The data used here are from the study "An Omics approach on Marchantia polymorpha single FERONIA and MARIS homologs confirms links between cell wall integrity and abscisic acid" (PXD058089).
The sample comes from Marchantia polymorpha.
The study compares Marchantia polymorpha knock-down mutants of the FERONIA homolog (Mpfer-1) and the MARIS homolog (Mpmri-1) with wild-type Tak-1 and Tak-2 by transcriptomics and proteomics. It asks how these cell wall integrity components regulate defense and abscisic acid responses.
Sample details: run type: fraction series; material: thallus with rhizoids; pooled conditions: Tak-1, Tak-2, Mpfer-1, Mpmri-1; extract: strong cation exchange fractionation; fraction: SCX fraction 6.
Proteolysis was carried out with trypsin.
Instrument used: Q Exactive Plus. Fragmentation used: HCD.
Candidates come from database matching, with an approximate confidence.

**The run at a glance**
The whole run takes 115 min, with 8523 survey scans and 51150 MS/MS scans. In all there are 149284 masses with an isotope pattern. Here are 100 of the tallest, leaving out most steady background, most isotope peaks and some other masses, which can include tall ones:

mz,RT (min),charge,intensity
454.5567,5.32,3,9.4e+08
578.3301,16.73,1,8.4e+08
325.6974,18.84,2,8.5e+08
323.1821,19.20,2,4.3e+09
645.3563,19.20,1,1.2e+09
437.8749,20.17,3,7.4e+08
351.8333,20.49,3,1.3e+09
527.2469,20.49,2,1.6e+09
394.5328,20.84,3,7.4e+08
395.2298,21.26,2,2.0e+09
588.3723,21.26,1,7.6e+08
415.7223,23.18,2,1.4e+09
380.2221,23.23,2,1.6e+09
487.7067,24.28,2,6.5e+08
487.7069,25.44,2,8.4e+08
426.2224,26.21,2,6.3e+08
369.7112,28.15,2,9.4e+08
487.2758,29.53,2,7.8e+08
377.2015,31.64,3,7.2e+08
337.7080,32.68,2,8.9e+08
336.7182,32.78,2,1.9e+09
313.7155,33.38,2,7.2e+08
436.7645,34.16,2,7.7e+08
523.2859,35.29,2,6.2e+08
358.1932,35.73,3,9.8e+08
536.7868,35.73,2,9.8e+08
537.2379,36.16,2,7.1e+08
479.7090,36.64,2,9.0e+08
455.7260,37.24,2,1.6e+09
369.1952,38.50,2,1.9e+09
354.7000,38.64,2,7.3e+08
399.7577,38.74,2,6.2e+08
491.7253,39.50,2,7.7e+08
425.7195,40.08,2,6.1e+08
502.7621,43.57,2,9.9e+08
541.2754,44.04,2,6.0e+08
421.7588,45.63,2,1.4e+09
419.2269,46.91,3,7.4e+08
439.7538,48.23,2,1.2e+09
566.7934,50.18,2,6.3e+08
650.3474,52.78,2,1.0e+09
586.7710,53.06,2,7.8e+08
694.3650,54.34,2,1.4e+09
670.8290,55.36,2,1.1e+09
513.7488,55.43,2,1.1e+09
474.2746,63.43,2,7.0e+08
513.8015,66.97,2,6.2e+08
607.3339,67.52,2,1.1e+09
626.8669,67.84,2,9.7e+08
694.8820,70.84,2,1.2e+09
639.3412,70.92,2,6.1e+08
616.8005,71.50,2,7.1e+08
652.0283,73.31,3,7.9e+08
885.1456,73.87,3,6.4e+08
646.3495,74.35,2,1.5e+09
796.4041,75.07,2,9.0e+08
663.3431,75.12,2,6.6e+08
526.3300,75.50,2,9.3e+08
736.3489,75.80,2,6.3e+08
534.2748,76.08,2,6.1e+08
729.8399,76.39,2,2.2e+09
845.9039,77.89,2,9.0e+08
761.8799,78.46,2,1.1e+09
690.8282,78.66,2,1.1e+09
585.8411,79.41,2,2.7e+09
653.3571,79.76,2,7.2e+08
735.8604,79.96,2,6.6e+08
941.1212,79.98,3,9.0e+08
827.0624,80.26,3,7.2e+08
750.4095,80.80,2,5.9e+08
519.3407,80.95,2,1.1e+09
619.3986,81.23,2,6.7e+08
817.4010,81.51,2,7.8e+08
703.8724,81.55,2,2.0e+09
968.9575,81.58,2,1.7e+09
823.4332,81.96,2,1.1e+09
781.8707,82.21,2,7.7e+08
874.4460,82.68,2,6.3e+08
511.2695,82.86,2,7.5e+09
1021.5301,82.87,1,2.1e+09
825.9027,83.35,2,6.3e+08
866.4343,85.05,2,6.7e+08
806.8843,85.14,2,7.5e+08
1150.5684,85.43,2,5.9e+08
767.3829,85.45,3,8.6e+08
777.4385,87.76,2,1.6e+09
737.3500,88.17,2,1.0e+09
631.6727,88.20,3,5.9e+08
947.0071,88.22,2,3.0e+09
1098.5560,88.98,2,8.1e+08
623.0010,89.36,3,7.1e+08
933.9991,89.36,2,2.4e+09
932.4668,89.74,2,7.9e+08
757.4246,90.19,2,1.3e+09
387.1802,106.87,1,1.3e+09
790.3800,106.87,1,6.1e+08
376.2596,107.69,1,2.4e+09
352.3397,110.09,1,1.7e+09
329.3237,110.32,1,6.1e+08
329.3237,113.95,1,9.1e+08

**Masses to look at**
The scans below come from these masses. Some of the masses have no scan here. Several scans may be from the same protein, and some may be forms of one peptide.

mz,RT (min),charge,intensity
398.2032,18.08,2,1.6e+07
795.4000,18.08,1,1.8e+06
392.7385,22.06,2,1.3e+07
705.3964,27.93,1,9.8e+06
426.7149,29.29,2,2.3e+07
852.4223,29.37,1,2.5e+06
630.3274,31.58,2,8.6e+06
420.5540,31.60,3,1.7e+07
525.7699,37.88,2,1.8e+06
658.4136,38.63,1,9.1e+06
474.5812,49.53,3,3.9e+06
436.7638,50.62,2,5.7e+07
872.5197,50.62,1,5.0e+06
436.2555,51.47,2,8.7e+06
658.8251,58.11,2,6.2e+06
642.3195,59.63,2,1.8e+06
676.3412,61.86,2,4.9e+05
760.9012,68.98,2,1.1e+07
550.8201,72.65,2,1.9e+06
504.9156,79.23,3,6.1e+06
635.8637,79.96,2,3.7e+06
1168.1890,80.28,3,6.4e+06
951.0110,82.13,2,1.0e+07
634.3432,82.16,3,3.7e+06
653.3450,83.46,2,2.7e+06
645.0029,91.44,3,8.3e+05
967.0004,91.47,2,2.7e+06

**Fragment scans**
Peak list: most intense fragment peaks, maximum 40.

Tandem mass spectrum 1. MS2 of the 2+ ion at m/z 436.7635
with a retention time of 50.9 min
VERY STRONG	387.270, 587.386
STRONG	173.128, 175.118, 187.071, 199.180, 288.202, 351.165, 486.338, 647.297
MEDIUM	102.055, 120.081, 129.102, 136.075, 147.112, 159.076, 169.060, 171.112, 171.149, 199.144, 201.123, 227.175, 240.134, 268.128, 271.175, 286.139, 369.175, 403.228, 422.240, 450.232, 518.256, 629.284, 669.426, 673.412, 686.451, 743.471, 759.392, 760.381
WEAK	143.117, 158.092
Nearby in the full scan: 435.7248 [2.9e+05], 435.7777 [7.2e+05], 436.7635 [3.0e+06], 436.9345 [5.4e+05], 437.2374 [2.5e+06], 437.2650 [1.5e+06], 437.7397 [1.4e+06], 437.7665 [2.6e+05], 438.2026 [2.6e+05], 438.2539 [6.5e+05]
Assignments:
* 175.118 = y1
* 288.202 = y2
* 387.270 = y3
* 486.338 = y4
* 587.386 = y5
* 686.451 = y6
* 743.471 = y7
* 187.071 = b2
* 286.139 = b3
* 158.092 = y1-NH3
* 271.175 = y2-NH3
* 669.426 = y6-NH3
* 169.060 = b2-H2O
* 268.128 = b3-H2O
* 369.175 = b4-H2O
* 102.055 = a1
* 159.076 = a2
* 171.149 = int. VV-CO
* 173.128 = int. VT-CO
* 199.144 = int. VV
* 201.123 = int. VT
Proposed peptide: EGVTVVLR, 99%

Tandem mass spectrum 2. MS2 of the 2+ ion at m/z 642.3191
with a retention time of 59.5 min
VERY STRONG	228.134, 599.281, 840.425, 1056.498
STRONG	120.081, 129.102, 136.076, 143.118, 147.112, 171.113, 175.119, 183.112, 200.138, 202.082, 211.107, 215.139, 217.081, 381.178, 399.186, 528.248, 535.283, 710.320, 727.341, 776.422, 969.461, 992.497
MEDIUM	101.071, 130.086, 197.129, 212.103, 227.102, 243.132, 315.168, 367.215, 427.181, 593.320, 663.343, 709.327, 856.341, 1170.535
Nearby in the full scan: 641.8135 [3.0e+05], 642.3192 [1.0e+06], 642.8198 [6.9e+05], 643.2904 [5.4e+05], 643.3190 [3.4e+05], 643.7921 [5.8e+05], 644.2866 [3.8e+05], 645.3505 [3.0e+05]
Assignments:
* 147.112 = y1
* 381.178 = y3
* 528.248 = y4
* 599.281 = y5
* 727.341 = y6
* 840.425 = y7
* 969.461 = y8
* 1056.498 = y9
* 1170.535 = y10
* 228.134 = b2
* 315.168 = b3
* 129.102 = y1-H2O
* 130.086 = y1-NH3
* 535.283 = y5-CH4SO
* 663.343 = y6-CH4SO
* 709.327 = y6-H2O
* 710.320 = y6-NH3
* 776.422 = y7-CH4SO
* 992.497 = y9-CH4SO
* 211.107 = b2-NH3
* 427.181 = b4-NH3
* 200.138 = a2
* 202.082 = int. NS
* 215.139 = int. EL-CO
* 217.081 = int. SE
* 243.132 = int. EL
* 101.071 = imm Q
* 120.081 = imm F
Proposed peptide: LNSELQAFM[Oxidation]SK, 99%

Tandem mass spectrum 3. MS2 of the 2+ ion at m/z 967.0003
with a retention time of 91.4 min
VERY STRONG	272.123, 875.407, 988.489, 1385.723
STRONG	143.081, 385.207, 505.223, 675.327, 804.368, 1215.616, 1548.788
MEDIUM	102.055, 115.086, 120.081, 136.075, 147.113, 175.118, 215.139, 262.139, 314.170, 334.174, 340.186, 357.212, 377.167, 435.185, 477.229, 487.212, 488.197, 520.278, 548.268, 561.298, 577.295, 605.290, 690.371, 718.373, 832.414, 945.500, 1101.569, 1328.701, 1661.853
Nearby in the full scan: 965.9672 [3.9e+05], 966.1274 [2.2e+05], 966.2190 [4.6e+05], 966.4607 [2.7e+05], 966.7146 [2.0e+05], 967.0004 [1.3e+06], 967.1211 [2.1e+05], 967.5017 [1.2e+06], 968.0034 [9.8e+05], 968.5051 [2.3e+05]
Assignments:
* 147.113 = y1
* 262.139 = y2
* 377.167 = y3
* 505.223 = y4
* 675.327 = y6
* 804.368 = y7
* 875.407 = y8
* 988.489 = y9
* 1101.569 = y10
* 1215.616 = y11
* 1328.701 = y12
* 1385.723 = y13
* 1548.788 = y14
* 1661.853 = y15
* 143.081 = b2
* 272.123 = b3
* 385.207 = b4
* 548.268 = b5
* 605.290 = b6
* 718.373 = b7
* 832.414 = b8
* 945.500 = b9
* 487.212 = y4-H2O
* 488.197 = y4-NH3
* 115.086 = a2
* 357.212 = a4
* 520.278 = a5
* 577.295 = a6
* 314.170 = int. AEI
* 334.174 = int. IYG
* 477.229 = int. AEIY
* 102.055 = imm E
* 136.075 = imm Y
Proposed peptide: AAEIYGLNILAEGIQDDK, 99%

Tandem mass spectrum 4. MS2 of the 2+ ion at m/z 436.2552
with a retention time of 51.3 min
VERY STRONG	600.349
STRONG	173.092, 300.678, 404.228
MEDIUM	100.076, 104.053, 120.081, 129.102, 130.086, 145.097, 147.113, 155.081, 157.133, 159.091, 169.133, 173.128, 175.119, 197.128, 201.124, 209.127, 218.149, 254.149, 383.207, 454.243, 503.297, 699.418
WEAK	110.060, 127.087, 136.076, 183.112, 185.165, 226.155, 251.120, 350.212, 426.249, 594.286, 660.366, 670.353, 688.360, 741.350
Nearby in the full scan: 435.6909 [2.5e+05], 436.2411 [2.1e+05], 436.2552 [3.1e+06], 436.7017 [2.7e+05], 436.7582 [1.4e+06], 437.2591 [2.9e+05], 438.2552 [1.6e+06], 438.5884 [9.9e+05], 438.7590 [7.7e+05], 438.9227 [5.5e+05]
Assignments:
* 147.113 = y1
* 218.149 = y2
* 404.228 = y3
* 503.297 = y4
* 600.349 = y5
* 300.678 = y5++
* 699.418 = y6
* 350.212 = y6++
* 173.092 = b2
* 129.102 = y1-H2O
* 130.086 = y1-NH3
* 201.124 = y2-NH3
* 155.081 = b2-H2O
* 254.149 = b3-H2O
* 145.097 = a2
* 169.133 = int. VP-CO
* 197.128 = int. VP
* 383.207 = int. PVW
* 454.243 = int. PVWA
* 159.091 = imm W
Proposed peptide: ATVPVWAK, 99%

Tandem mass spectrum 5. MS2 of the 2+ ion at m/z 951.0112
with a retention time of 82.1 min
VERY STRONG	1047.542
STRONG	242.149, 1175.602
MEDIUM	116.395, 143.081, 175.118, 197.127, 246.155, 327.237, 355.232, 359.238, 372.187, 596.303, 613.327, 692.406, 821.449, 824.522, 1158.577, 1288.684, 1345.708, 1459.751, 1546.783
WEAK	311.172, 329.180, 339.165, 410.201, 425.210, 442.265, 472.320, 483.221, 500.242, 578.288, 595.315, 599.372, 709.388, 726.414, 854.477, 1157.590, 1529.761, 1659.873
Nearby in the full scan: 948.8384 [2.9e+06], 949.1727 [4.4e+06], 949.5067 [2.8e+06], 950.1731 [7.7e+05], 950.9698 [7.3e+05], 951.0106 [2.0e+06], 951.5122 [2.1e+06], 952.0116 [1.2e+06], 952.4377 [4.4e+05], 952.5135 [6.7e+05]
Assignments:
* 175.118 = y1
* 246.155 = y2
* 359.238 = y3
* 472.320 = y4
* 692.406 = y6
* 821.449 = y7
* 1047.542 = y9
* 1175.602 = y10
* 1288.684 = y11
* 1345.708 = y12
* 1459.751 = y13
* 1546.783 = y14
* 1659.873 = y15
* 143.081 = b2
* 242.149 = b3
* 355.232 = b4
* 442.265 = b5
* 613.327 = b7
* 726.414 = b8
* 854.477 = b9
* 1157.590 = y10-H2O
* 1158.577 = y10-NH3
* 1529.761 = y14-NH3
* 595.315 = b7-H2O
* 596.303 = b7-NH3
* 709.388 = b8-NH3
* 327.237 = a4
* 372.187 = int. ISNG
Proposed peptide: AAVISNGLQPEEGYLLAR, 99%

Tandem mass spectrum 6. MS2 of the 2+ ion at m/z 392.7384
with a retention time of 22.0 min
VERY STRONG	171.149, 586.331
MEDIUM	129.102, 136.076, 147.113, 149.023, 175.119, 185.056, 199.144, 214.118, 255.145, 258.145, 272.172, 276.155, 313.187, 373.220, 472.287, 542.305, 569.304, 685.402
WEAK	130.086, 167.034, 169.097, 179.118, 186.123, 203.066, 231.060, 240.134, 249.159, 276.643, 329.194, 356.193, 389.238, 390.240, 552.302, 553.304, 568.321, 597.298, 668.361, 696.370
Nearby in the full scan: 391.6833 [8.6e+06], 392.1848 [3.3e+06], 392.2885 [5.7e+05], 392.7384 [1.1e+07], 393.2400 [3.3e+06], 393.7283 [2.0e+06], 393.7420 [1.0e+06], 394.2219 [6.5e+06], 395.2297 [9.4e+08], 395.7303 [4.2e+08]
Assignments:
* 175.119 = y1
* 272.172 = y2
* 373.220 = y3
* 472.287 = y4
* 586.331 = y5
* 685.402 = y6
* 199.144 = b2
* 313.187 = b3
* 255.145 = y2-NH3
* 356.193 = y3-NH3
* 568.321 = y5-H2O
* 569.304 = y5-NH3
* 171.149 = a2
* 186.123 = int. VN-CO
* 214.118 = int. VN
Proposed peptide: VVNVTPR, 99%

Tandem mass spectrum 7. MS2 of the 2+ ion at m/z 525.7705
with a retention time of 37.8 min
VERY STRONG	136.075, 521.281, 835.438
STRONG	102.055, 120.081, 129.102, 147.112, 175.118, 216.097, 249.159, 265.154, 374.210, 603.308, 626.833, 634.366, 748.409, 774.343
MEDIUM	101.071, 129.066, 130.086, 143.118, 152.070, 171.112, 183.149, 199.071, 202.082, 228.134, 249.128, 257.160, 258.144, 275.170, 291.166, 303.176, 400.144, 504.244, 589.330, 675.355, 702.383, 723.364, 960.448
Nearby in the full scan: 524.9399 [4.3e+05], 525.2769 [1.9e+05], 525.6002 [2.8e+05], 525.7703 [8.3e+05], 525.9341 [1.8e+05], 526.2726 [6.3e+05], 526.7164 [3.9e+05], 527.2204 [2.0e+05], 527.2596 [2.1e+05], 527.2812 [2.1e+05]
Assignments:
* 175.118 = y1
* 303.176 = y2
* 374.210 = y3
* 521.281 = y4
* 634.366 = y5
* 748.409 = y6
* 835.438 = y7
* 216.097 = b2
* 199.071 = b2-NH3
* 400.144 = b4-NH3
* 202.082 = int. NS
* 228.134 = int. NL
* 101.071 = imm Q
* 120.081 = imm F
Proposed peptide: TNSNLFAQR, 99%

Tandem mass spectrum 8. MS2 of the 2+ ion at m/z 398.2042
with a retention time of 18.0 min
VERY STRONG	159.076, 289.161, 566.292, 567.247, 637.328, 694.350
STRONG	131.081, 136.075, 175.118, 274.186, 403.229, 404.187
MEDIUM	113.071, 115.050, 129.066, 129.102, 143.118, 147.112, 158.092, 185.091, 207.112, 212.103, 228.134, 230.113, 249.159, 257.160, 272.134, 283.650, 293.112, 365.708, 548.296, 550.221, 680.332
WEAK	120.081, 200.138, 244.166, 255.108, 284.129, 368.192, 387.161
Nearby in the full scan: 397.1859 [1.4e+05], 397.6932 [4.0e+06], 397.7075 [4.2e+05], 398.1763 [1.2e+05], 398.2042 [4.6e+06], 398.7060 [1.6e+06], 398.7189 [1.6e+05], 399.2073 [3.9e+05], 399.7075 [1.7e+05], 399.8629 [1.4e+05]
Assignments:
* 175.118 = y1
* 274.186 = y2
* 403.229 = y3
* 566.292 = y4
* 283.650 = y4++
* 637.328 = y5
* 694.350 = y6
* 159.076 = b2
* 230.113 = b3
* 158.092 = y1-NH3
* 257.160 = y2-NH3
* 212.103 = b3-H2O
* 131.081 = a2
* 129.066 = int. GA
* 293.112 = int. YE
* 136.075 = imm Y
Proposed peptide: TGAYEVR, 99%

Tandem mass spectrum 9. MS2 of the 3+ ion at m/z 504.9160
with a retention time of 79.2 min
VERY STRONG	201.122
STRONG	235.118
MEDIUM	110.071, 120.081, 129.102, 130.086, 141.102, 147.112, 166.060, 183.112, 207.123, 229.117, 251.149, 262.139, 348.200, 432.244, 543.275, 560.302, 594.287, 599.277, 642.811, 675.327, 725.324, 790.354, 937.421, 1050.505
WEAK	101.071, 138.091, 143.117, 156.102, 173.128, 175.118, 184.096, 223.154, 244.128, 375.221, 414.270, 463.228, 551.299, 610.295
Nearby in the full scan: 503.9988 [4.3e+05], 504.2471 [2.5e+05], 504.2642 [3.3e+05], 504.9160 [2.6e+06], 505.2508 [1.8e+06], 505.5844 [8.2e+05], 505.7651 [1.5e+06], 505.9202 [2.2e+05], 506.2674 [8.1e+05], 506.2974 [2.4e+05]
Assignments:
* 147.112 = y1
* 262.139 = y2
* 375.221 = y3
* 432.244 = y4
* 560.302 = y5
* 675.327 = y6
* 790.354 = y7
* 937.421 = y8
* 1050.505 = y9
* 594.287 = y10++
* 642.811 = y11++
* 229.117 = b2
* 463.228 = b4
* 129.102 = y1-H2O
* 130.086 = y1-NH3
* 244.128 = y2-H2O
* 543.275 = y5-NH3
* 201.122 = a2
* 207.123 = int. PH-CO
* 223.154 = int. HL-CO
* 235.118 = int. PH
* 251.149 = int. HL
* 348.200 = int. LPH
* 610.295 = int. PHLFD
* 725.324 = int. PHLFDD
* 101.071 = imm Q
* 110.071 = imm H
* 120.081 = imm F
Proposed peptide: DLPHLFDDQGIDK, 99%

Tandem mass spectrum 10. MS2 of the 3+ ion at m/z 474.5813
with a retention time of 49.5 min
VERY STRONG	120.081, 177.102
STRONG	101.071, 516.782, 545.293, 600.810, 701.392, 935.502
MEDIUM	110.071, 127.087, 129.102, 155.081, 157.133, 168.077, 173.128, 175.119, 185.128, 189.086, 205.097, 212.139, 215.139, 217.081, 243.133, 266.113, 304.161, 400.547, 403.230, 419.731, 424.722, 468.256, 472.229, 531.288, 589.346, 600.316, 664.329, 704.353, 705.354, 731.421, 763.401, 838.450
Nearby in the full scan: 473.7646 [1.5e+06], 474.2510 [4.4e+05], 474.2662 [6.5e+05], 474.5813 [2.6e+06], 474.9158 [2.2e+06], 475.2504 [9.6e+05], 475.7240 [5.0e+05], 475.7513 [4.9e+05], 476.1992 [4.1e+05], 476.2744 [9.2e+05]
Assignments: -
Proposed peptide: unidentified

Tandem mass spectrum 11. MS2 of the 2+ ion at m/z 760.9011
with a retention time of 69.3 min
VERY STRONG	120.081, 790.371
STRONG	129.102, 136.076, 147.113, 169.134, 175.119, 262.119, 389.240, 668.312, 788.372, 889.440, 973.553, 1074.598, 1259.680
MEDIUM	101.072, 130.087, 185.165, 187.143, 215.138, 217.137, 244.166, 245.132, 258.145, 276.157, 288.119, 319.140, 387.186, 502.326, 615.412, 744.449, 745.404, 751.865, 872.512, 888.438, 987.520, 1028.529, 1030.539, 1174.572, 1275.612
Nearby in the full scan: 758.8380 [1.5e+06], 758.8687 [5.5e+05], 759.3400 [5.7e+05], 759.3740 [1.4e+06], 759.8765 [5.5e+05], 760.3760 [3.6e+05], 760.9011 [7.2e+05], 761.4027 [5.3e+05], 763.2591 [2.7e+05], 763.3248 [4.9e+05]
Assignments:
* 147.113 = y1
* 276.157 = y2
* 389.240 = y3
* 502.326 = y4
* 615.412 = y5
* 744.449 = y6
* 872.512 = y7
* 973.553 = y8
* 1074.598 = y9
* 1259.680 = y11
* 262.119 = b2
* 319.140 = b3
* 129.102 = y1-H2O
* 130.087 = y1-NH3
* 258.145 = y2-H2O
* 101.072 = imm Q
* 120.081 = imm F
Proposed peptide: FNGQTTQELILEK, 99%

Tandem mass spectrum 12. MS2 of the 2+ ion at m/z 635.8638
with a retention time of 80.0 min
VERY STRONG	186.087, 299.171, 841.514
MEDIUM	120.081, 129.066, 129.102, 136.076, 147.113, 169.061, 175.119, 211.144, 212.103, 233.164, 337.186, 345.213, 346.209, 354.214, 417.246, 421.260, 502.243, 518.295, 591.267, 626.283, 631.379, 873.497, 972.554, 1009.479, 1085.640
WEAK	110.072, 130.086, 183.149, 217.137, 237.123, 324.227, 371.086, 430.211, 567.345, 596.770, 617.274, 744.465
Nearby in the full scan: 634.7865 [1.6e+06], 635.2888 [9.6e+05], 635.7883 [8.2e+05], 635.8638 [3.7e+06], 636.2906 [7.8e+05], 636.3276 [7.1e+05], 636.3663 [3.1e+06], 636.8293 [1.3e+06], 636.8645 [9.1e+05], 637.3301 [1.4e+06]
Assignments:
* 147.113 = y1
* 346.209 = y4
* 417.246 = y5
* 518.295 = y6
* 631.379 = y7
* 744.465 = y8
* 841.514 = y9
* 421.260 = y9++
* 972.554 = y10
* 1085.640 = y11
* 186.087 = b2
* 299.171 = b3
* 430.211 = b4
* 129.102 = y1-H2O
* 130.086 = y1-NH3
* 169.061 = b2-NH3
* 129.066 = int. AG
* 183.149 = int. PL-CO
* 211.144 = int. PL
* 324.227 = int. PLL
Proposed peptide: GQLMPLLTAAGAK, 99%

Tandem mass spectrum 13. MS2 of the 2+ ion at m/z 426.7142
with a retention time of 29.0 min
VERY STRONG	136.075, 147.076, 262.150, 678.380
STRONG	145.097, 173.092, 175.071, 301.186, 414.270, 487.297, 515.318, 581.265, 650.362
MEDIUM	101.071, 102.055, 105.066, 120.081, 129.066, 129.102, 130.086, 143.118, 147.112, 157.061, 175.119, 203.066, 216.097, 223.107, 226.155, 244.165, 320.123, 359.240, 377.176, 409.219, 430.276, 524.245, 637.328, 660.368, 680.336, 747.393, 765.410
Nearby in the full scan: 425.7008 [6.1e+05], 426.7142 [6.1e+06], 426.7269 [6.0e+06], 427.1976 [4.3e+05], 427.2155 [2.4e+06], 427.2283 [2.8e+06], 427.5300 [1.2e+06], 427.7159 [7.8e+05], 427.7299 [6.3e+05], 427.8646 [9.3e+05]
Assignments:
* 175.119 = y1
* 359.240 = y3
* 430.276 = y4
* 487.297 = y5
* 650.362 = y6
* 203.066 = b2
* 175.071 = a2
* 136.075 = imm Y
Proposed peptide: SDYGAIAR, 85%
Apparently also in the isolation window: SSYTIGPK, charge 2, m/z 426.73; its peaks: y1 147.112, y2 244.165, y3 301.186, y4 414.270, y5 515.318, y6 678.380, y7 765.410

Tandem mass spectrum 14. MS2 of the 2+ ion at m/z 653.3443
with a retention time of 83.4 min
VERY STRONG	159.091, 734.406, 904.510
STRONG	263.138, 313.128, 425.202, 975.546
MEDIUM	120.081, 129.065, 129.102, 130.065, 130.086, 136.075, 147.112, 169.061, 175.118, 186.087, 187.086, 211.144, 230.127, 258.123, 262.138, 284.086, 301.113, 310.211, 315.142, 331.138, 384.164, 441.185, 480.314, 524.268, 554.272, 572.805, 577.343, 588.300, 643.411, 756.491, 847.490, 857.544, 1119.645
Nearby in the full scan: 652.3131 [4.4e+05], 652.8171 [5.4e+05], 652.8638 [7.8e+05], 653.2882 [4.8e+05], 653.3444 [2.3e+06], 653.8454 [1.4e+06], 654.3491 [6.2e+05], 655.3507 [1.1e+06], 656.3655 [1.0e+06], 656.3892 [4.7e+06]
Assignments:
* 147.112 = y1
* 262.138 = y2
* 425.202 = y3
* 524.268 = y4
* 734.406 = y6
* 847.490 = y7
* 904.510 = y8
* 975.546 = y9
* 331.138 = b3
* 129.102 = y1-H2O
* 130.086 = y1-NH3
* 572.805 = y10-NH3++
* 313.128 = b3-H2O
* 384.164 = b4-H2O
* 441.185 = b5-H2O
* 554.272 = b6-H2O
* 129.065 = int. AG
* 211.144 = int. LP
* 230.127 = int. WA-CO
* 258.123 = int. WA
* 263.138 = int. VY
* 310.211 = int. PLV
* 315.142 = int. WAG
* 588.300 = int. PLVYD
* 136.075 = imm Y
* 159.091 = imm W
Proposed peptide: GSWAGLPLVYDK, 99%

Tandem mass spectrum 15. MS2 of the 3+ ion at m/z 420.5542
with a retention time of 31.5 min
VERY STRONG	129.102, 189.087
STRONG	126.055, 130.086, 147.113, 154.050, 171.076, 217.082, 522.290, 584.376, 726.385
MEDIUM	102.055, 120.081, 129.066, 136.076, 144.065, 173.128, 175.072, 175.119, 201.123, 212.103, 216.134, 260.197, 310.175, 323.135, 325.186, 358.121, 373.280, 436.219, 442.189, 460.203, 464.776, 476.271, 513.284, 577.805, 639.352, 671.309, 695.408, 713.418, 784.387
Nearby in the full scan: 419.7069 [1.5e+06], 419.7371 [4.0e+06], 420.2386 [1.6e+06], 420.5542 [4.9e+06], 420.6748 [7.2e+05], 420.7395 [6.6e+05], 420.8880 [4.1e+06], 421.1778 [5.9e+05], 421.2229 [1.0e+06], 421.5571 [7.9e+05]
Assignments:
* 147.113 = y1
* 260.197 = y2
* 373.280 = y3
* 584.376 = y5
* 713.418 = y6
* 464.776 = y8++
* 522.290 = y9++
* 217.082 = b2
* 129.102 = y1-H2O
* 130.086 = y1-NH3
* 695.408 = y6-H2O
* 513.284 = y9-H2O++
* 577.805 = y10-H2O++
* 189.087 = a2
* 212.103 = int. PN
* 216.134 = int. SK
* 325.186 = int. PNL
* 460.203 = int. EDSK
* 102.055 = imm E
Proposed peptide: SEDSKEPNLLK, 99%

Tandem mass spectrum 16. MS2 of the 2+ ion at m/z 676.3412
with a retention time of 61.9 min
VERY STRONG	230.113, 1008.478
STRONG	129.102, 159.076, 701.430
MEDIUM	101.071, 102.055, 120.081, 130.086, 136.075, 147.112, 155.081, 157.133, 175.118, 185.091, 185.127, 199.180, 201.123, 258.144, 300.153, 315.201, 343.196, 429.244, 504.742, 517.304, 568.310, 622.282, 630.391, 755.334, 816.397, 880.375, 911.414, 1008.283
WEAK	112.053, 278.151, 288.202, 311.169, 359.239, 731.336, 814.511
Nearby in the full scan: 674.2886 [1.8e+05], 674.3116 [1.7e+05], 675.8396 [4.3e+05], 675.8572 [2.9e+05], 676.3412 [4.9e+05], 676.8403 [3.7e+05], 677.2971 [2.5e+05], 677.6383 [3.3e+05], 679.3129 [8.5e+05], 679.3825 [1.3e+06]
Assignments:
* 147.112 = y1
* 278.151 = y2
* 755.334 = y6
* 1008.478 = y9
* 504.742 = y9++
* 159.076 = b2
* 230.113 = b3
* 343.196 = b4
* 129.102 = y1-H2O
* 130.086 = y1-NH3
* 315.201 = a4
* 155.081 = int. PG
* 157.133 = int. AL-CO
* 185.127 = int. AL
* 311.169 = int. PGVG
* 101.071 = imm Q
* 102.055 = imm E
* 136.075 = imm Y
Proposed peptide: TGALPGVGYQEMK via the M+1 peak, 99%

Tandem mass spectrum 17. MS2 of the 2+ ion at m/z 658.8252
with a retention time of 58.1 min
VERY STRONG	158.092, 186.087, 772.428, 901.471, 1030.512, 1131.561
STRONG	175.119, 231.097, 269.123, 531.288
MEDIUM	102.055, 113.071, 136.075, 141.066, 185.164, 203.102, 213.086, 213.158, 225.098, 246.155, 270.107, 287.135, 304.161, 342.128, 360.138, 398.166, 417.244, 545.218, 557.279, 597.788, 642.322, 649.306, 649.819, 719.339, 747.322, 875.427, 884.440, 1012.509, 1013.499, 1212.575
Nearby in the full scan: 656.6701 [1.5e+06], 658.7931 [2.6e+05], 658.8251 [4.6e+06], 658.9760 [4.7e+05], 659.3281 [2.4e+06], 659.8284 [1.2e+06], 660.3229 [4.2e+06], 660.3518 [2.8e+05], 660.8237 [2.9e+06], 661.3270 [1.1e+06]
Assignments:
* 175.119 = y1
* 304.161 = y2
* 417.244 = y3
* 531.288 = y4
* 772.428 = y6
* 901.471 = y7
* 1030.512 = y8
* 1131.561 = y9
* 186.087 = b2
* 287.135 = b3
* 545.218 = b5
* 642.322 = y5-NH3
* 884.440 = y7-NH3
* 1012.509 = y8-H2O
* 557.279 = y9-H2O++
* 269.123 = b3-H2O
* 270.107 = b3-NH3
* 398.166 = b4-H2O
* 158.092 = a2
* 649.819 = precursor-H2O++
* 203.102 = int. TE-CO
* 213.086 = int. TE-H2O
* 231.097 = int. TE
* 342.128 = int. TEE-H2O
* 360.138 = int. TEE
* 102.055 = imm E
Proposed peptide: NATEELQNLER, 99%

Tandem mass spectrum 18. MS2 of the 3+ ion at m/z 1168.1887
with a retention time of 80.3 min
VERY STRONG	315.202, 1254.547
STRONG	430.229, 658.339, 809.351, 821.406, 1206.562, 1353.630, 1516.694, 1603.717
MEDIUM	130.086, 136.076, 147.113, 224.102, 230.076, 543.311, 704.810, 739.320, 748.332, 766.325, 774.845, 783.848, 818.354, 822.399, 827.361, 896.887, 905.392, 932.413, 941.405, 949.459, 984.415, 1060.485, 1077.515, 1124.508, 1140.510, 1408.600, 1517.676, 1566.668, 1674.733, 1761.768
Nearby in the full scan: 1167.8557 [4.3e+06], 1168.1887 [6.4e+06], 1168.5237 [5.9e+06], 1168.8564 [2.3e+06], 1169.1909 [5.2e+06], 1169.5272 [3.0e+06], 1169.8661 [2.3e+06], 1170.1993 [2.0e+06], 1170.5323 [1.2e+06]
Assignments:
* 147.113 = y1
* 315.202 = y3
* 430.229 = y4
* 543.311 = y5
* 658.339 = y6
* 821.406 = y7
* 949.459 = y8
* 1077.515 = y9
* 1206.562 = y10
* 1353.630 = y11
* 1516.694 = y12
* 1603.717 = y13
* 1124.508 = y21++
* 230.076 = b2
* 809.351 = b9
* 1140.510 = b12
* 1254.547 = b13
* 704.810 = b15++
* 748.332 = b16++
* 783.848 = b17++
* 827.361 = b18++
* 130.086 = y1-NH3
* 1060.485 = y9-NH3
* 739.320 = b16-H2O++
* 774.845 = b17-H2O++
* 818.354 = b18-H2O++
* 905.392 = b20-H2O++
* 941.405 = b21-NH3++
* 984.415 = b22-H2O++
* 136.076 = imm Y
Proposed peptide: NDGGGSALHPAYNPGSASSSASYFEQQYDLDPAK via the M+1 peak, 99%

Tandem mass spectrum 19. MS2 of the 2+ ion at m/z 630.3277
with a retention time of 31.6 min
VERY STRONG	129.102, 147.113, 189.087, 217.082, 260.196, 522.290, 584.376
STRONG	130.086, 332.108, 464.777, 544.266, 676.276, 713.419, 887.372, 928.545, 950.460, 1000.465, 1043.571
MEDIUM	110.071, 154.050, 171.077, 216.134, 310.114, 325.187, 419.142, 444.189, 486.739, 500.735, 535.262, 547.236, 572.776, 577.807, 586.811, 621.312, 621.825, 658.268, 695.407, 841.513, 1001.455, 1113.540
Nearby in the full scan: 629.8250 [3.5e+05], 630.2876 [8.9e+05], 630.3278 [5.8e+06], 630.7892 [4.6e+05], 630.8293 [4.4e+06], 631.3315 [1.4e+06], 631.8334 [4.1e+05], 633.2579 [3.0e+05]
Same neutral mass as scan 15, at another charge and at about the same time. Recurring here: that scan's b2, y1, y2, y5, y6, y8++ and y9++.
Assignments:
* 147.113 = y1
* 260.196 = y2
* 584.376 = y5
* 713.419 = y6
* 841.513 = y7
* 928.545 = y8
* 464.777 = y8++
* 1043.571 = y9
* 522.290 = y9++
* 586.811 = y10++
* 217.082 = b2
* 332.108 = b3
* 419.142 = b4
* 547.236 = b5
* 676.276 = b6
* 887.372 = b8
* 444.189 = b8++
* 1000.465 = b9
* 500.735 = b9++
* 1113.540 = b10
* 129.102 = y1-H2O
* 130.086 = y1-NH3
* 695.407 = y6-H2O
* 577.807 = y10-H2O++
* 658.268 = b6-H2O
* 189.087 = a2
* 216.134 = int. SK
* 325.187 = int. PNL
Proposed peptide: SEDSKEPNLLK, 99%

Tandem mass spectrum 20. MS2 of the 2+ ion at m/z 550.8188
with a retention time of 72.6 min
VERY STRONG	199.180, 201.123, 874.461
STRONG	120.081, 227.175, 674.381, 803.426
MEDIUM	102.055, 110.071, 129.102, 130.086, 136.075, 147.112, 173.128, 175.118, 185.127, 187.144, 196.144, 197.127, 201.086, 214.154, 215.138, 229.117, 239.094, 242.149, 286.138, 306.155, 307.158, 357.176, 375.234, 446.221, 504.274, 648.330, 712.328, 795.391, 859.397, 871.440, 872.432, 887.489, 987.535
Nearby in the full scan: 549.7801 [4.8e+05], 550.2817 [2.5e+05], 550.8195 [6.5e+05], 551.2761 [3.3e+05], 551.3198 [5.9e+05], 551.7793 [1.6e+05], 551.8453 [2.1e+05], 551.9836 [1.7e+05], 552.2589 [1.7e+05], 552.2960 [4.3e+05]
Assignments:
* 175.118 = y1
* 375.234 = y3
* 504.274 = y4
* 674.381 = y6
* 803.426 = y7
* 874.461 = y8
* 987.535 = y9
* 227.175 = b2
* 199.180 = a2
* 102.055 = imm E
Proposed peptide: LLAEGLESIR, 99%

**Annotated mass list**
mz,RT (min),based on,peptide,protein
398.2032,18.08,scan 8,TGAYEVR,SOUL heme-binding protein (A0A176VGZ4)
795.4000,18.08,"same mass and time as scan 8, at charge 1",TGAYEVR,SOUL heme-binding protein (A0A176VGZ4)
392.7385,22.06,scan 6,VVNVTPR,dihydropyrimidine dehydrogenase (NADP(+)) (A0AAF6AQT6)
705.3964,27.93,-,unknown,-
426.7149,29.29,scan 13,SDYGAIAR,Prephenate/arogenate dehydrogenase domain-containing protein (A0A176W000)
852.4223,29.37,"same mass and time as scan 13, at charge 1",SDYGAIAR,Prephenate/arogenate dehydrogenase domain-containing protein (A0A176W000)
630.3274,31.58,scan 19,SEDSKEPNLLK,Prephenate/arogenate dehydrogenase domain-containing protein (A0A176W000)
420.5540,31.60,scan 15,SEDSKEPNLLK,Prephenate/arogenate dehydrogenase domain-containing protein (A0A176W000)
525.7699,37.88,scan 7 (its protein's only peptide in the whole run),TNSNLFAQR,Dof-type domain-containing protein (A0A176VBN2) (rests on one peptide)
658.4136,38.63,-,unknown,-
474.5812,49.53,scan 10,unknown,-
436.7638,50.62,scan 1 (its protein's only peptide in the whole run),EGVTVVLR,Single-stranded DNA binding protein Ssb-like OB fold domain-containing protein (A0A176W285) (rests on one peptide)
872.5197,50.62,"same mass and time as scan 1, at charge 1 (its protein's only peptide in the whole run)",EGVTVVLR,Single-stranded DNA binding protein Ssb-like OB fold domain-containing protein (A0A176W285) (rests on one peptide)
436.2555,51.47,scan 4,ATVPVWAK,dihydropyrimidine dehydrogenase (NADP(+)) (A0AAF6AQT6)
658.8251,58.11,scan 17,NATEELQNLER,Prephenate/arogenate dehydrogenase domain-containing protein (A0A176W000)
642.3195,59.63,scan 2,LNSELQAFM[Oxidation]SK,dihydropyrimidine dehydrogenase (NADP(+)) (A0AAF6AQT6)
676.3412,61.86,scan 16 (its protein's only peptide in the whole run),TGALPGVGYQEMK via the M+1 peak,Uncharacterized protein (A0A176W171) (rests on one peptide)
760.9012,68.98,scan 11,FNGQTTQELILEK,SOUL heme-binding protein (A0A176VGZ4)
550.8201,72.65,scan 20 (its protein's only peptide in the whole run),LLAEGLESIR,Aromatic amino acid beta-eliminating lyase/threonine aldolase domain-containing protein (A0A176W0A1) (rests on one peptide)
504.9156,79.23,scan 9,DLPHLFDDQGIDK,SOUL heme-binding protein (A0A176VGZ4)
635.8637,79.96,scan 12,GQLMPLLTAAGAK,Glutaredoxin domain-containing protein (A0AAF6BJA5)
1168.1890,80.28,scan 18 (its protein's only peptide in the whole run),NDGGGSALHPAYNPGSASSSASYFEQQYDLDPAK via the M+1 peak,Dof-type domain-containing protein (A0A176VBN2) (rests on one peptide)
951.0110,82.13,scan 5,AAVISNGLQPEEGYLLAR,SOUL heme-binding protein (A0A176VGZ4)
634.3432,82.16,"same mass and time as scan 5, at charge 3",AAVISNGLQPEEGYLLAR,SOUL heme-binding protein (A0A176VGZ4)
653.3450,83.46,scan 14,GSWAGLPLVYDK,Prephenate/arogenate dehydrogenase domain-containing protein (A0A176W000)
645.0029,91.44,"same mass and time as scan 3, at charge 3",AAEIYGLNILAEGIQDDK,Arogenate dehydratase (A0A176VH86)
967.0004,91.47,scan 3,AAEIYGLNILAEGIQDDK,Arogenate dehydratase (A0A176VH86)

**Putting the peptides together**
- Scans 2, 4 and 6: 3 peptides of dihydropyrimidine dehydrogenase (NADP(+)) (Mp_1g16420, A0AAF6AQT6). These scans cover residues 111-117, 227-234 and 360-370 of its 433 residues.
- Scans 5, 8, 9 and 11: 4 peptides of SOUL heme-binding protein (AXG93_411s1090, A0A176VGZ4). These scans cover residues 102-114, 247-253, 344-356 and 362-379 of its 406 residues.
- Scans 7 and 18: 2 peptides of Dof-type domain-containing protein (AXG93_723s1060, A0A176VBN2). These scans cover residues 29-37 and 129-162 of its 415 residues.
- Scans 13, 14, 15, 17 and 19: 4 peptides of Prephenate/arogenate dehydrogenase domain-containing protein (AXG93_4324s1360, A0A176W000). These scans cover residues 124-131, 217-228, 319-329 and 354-364 of its 420 residues.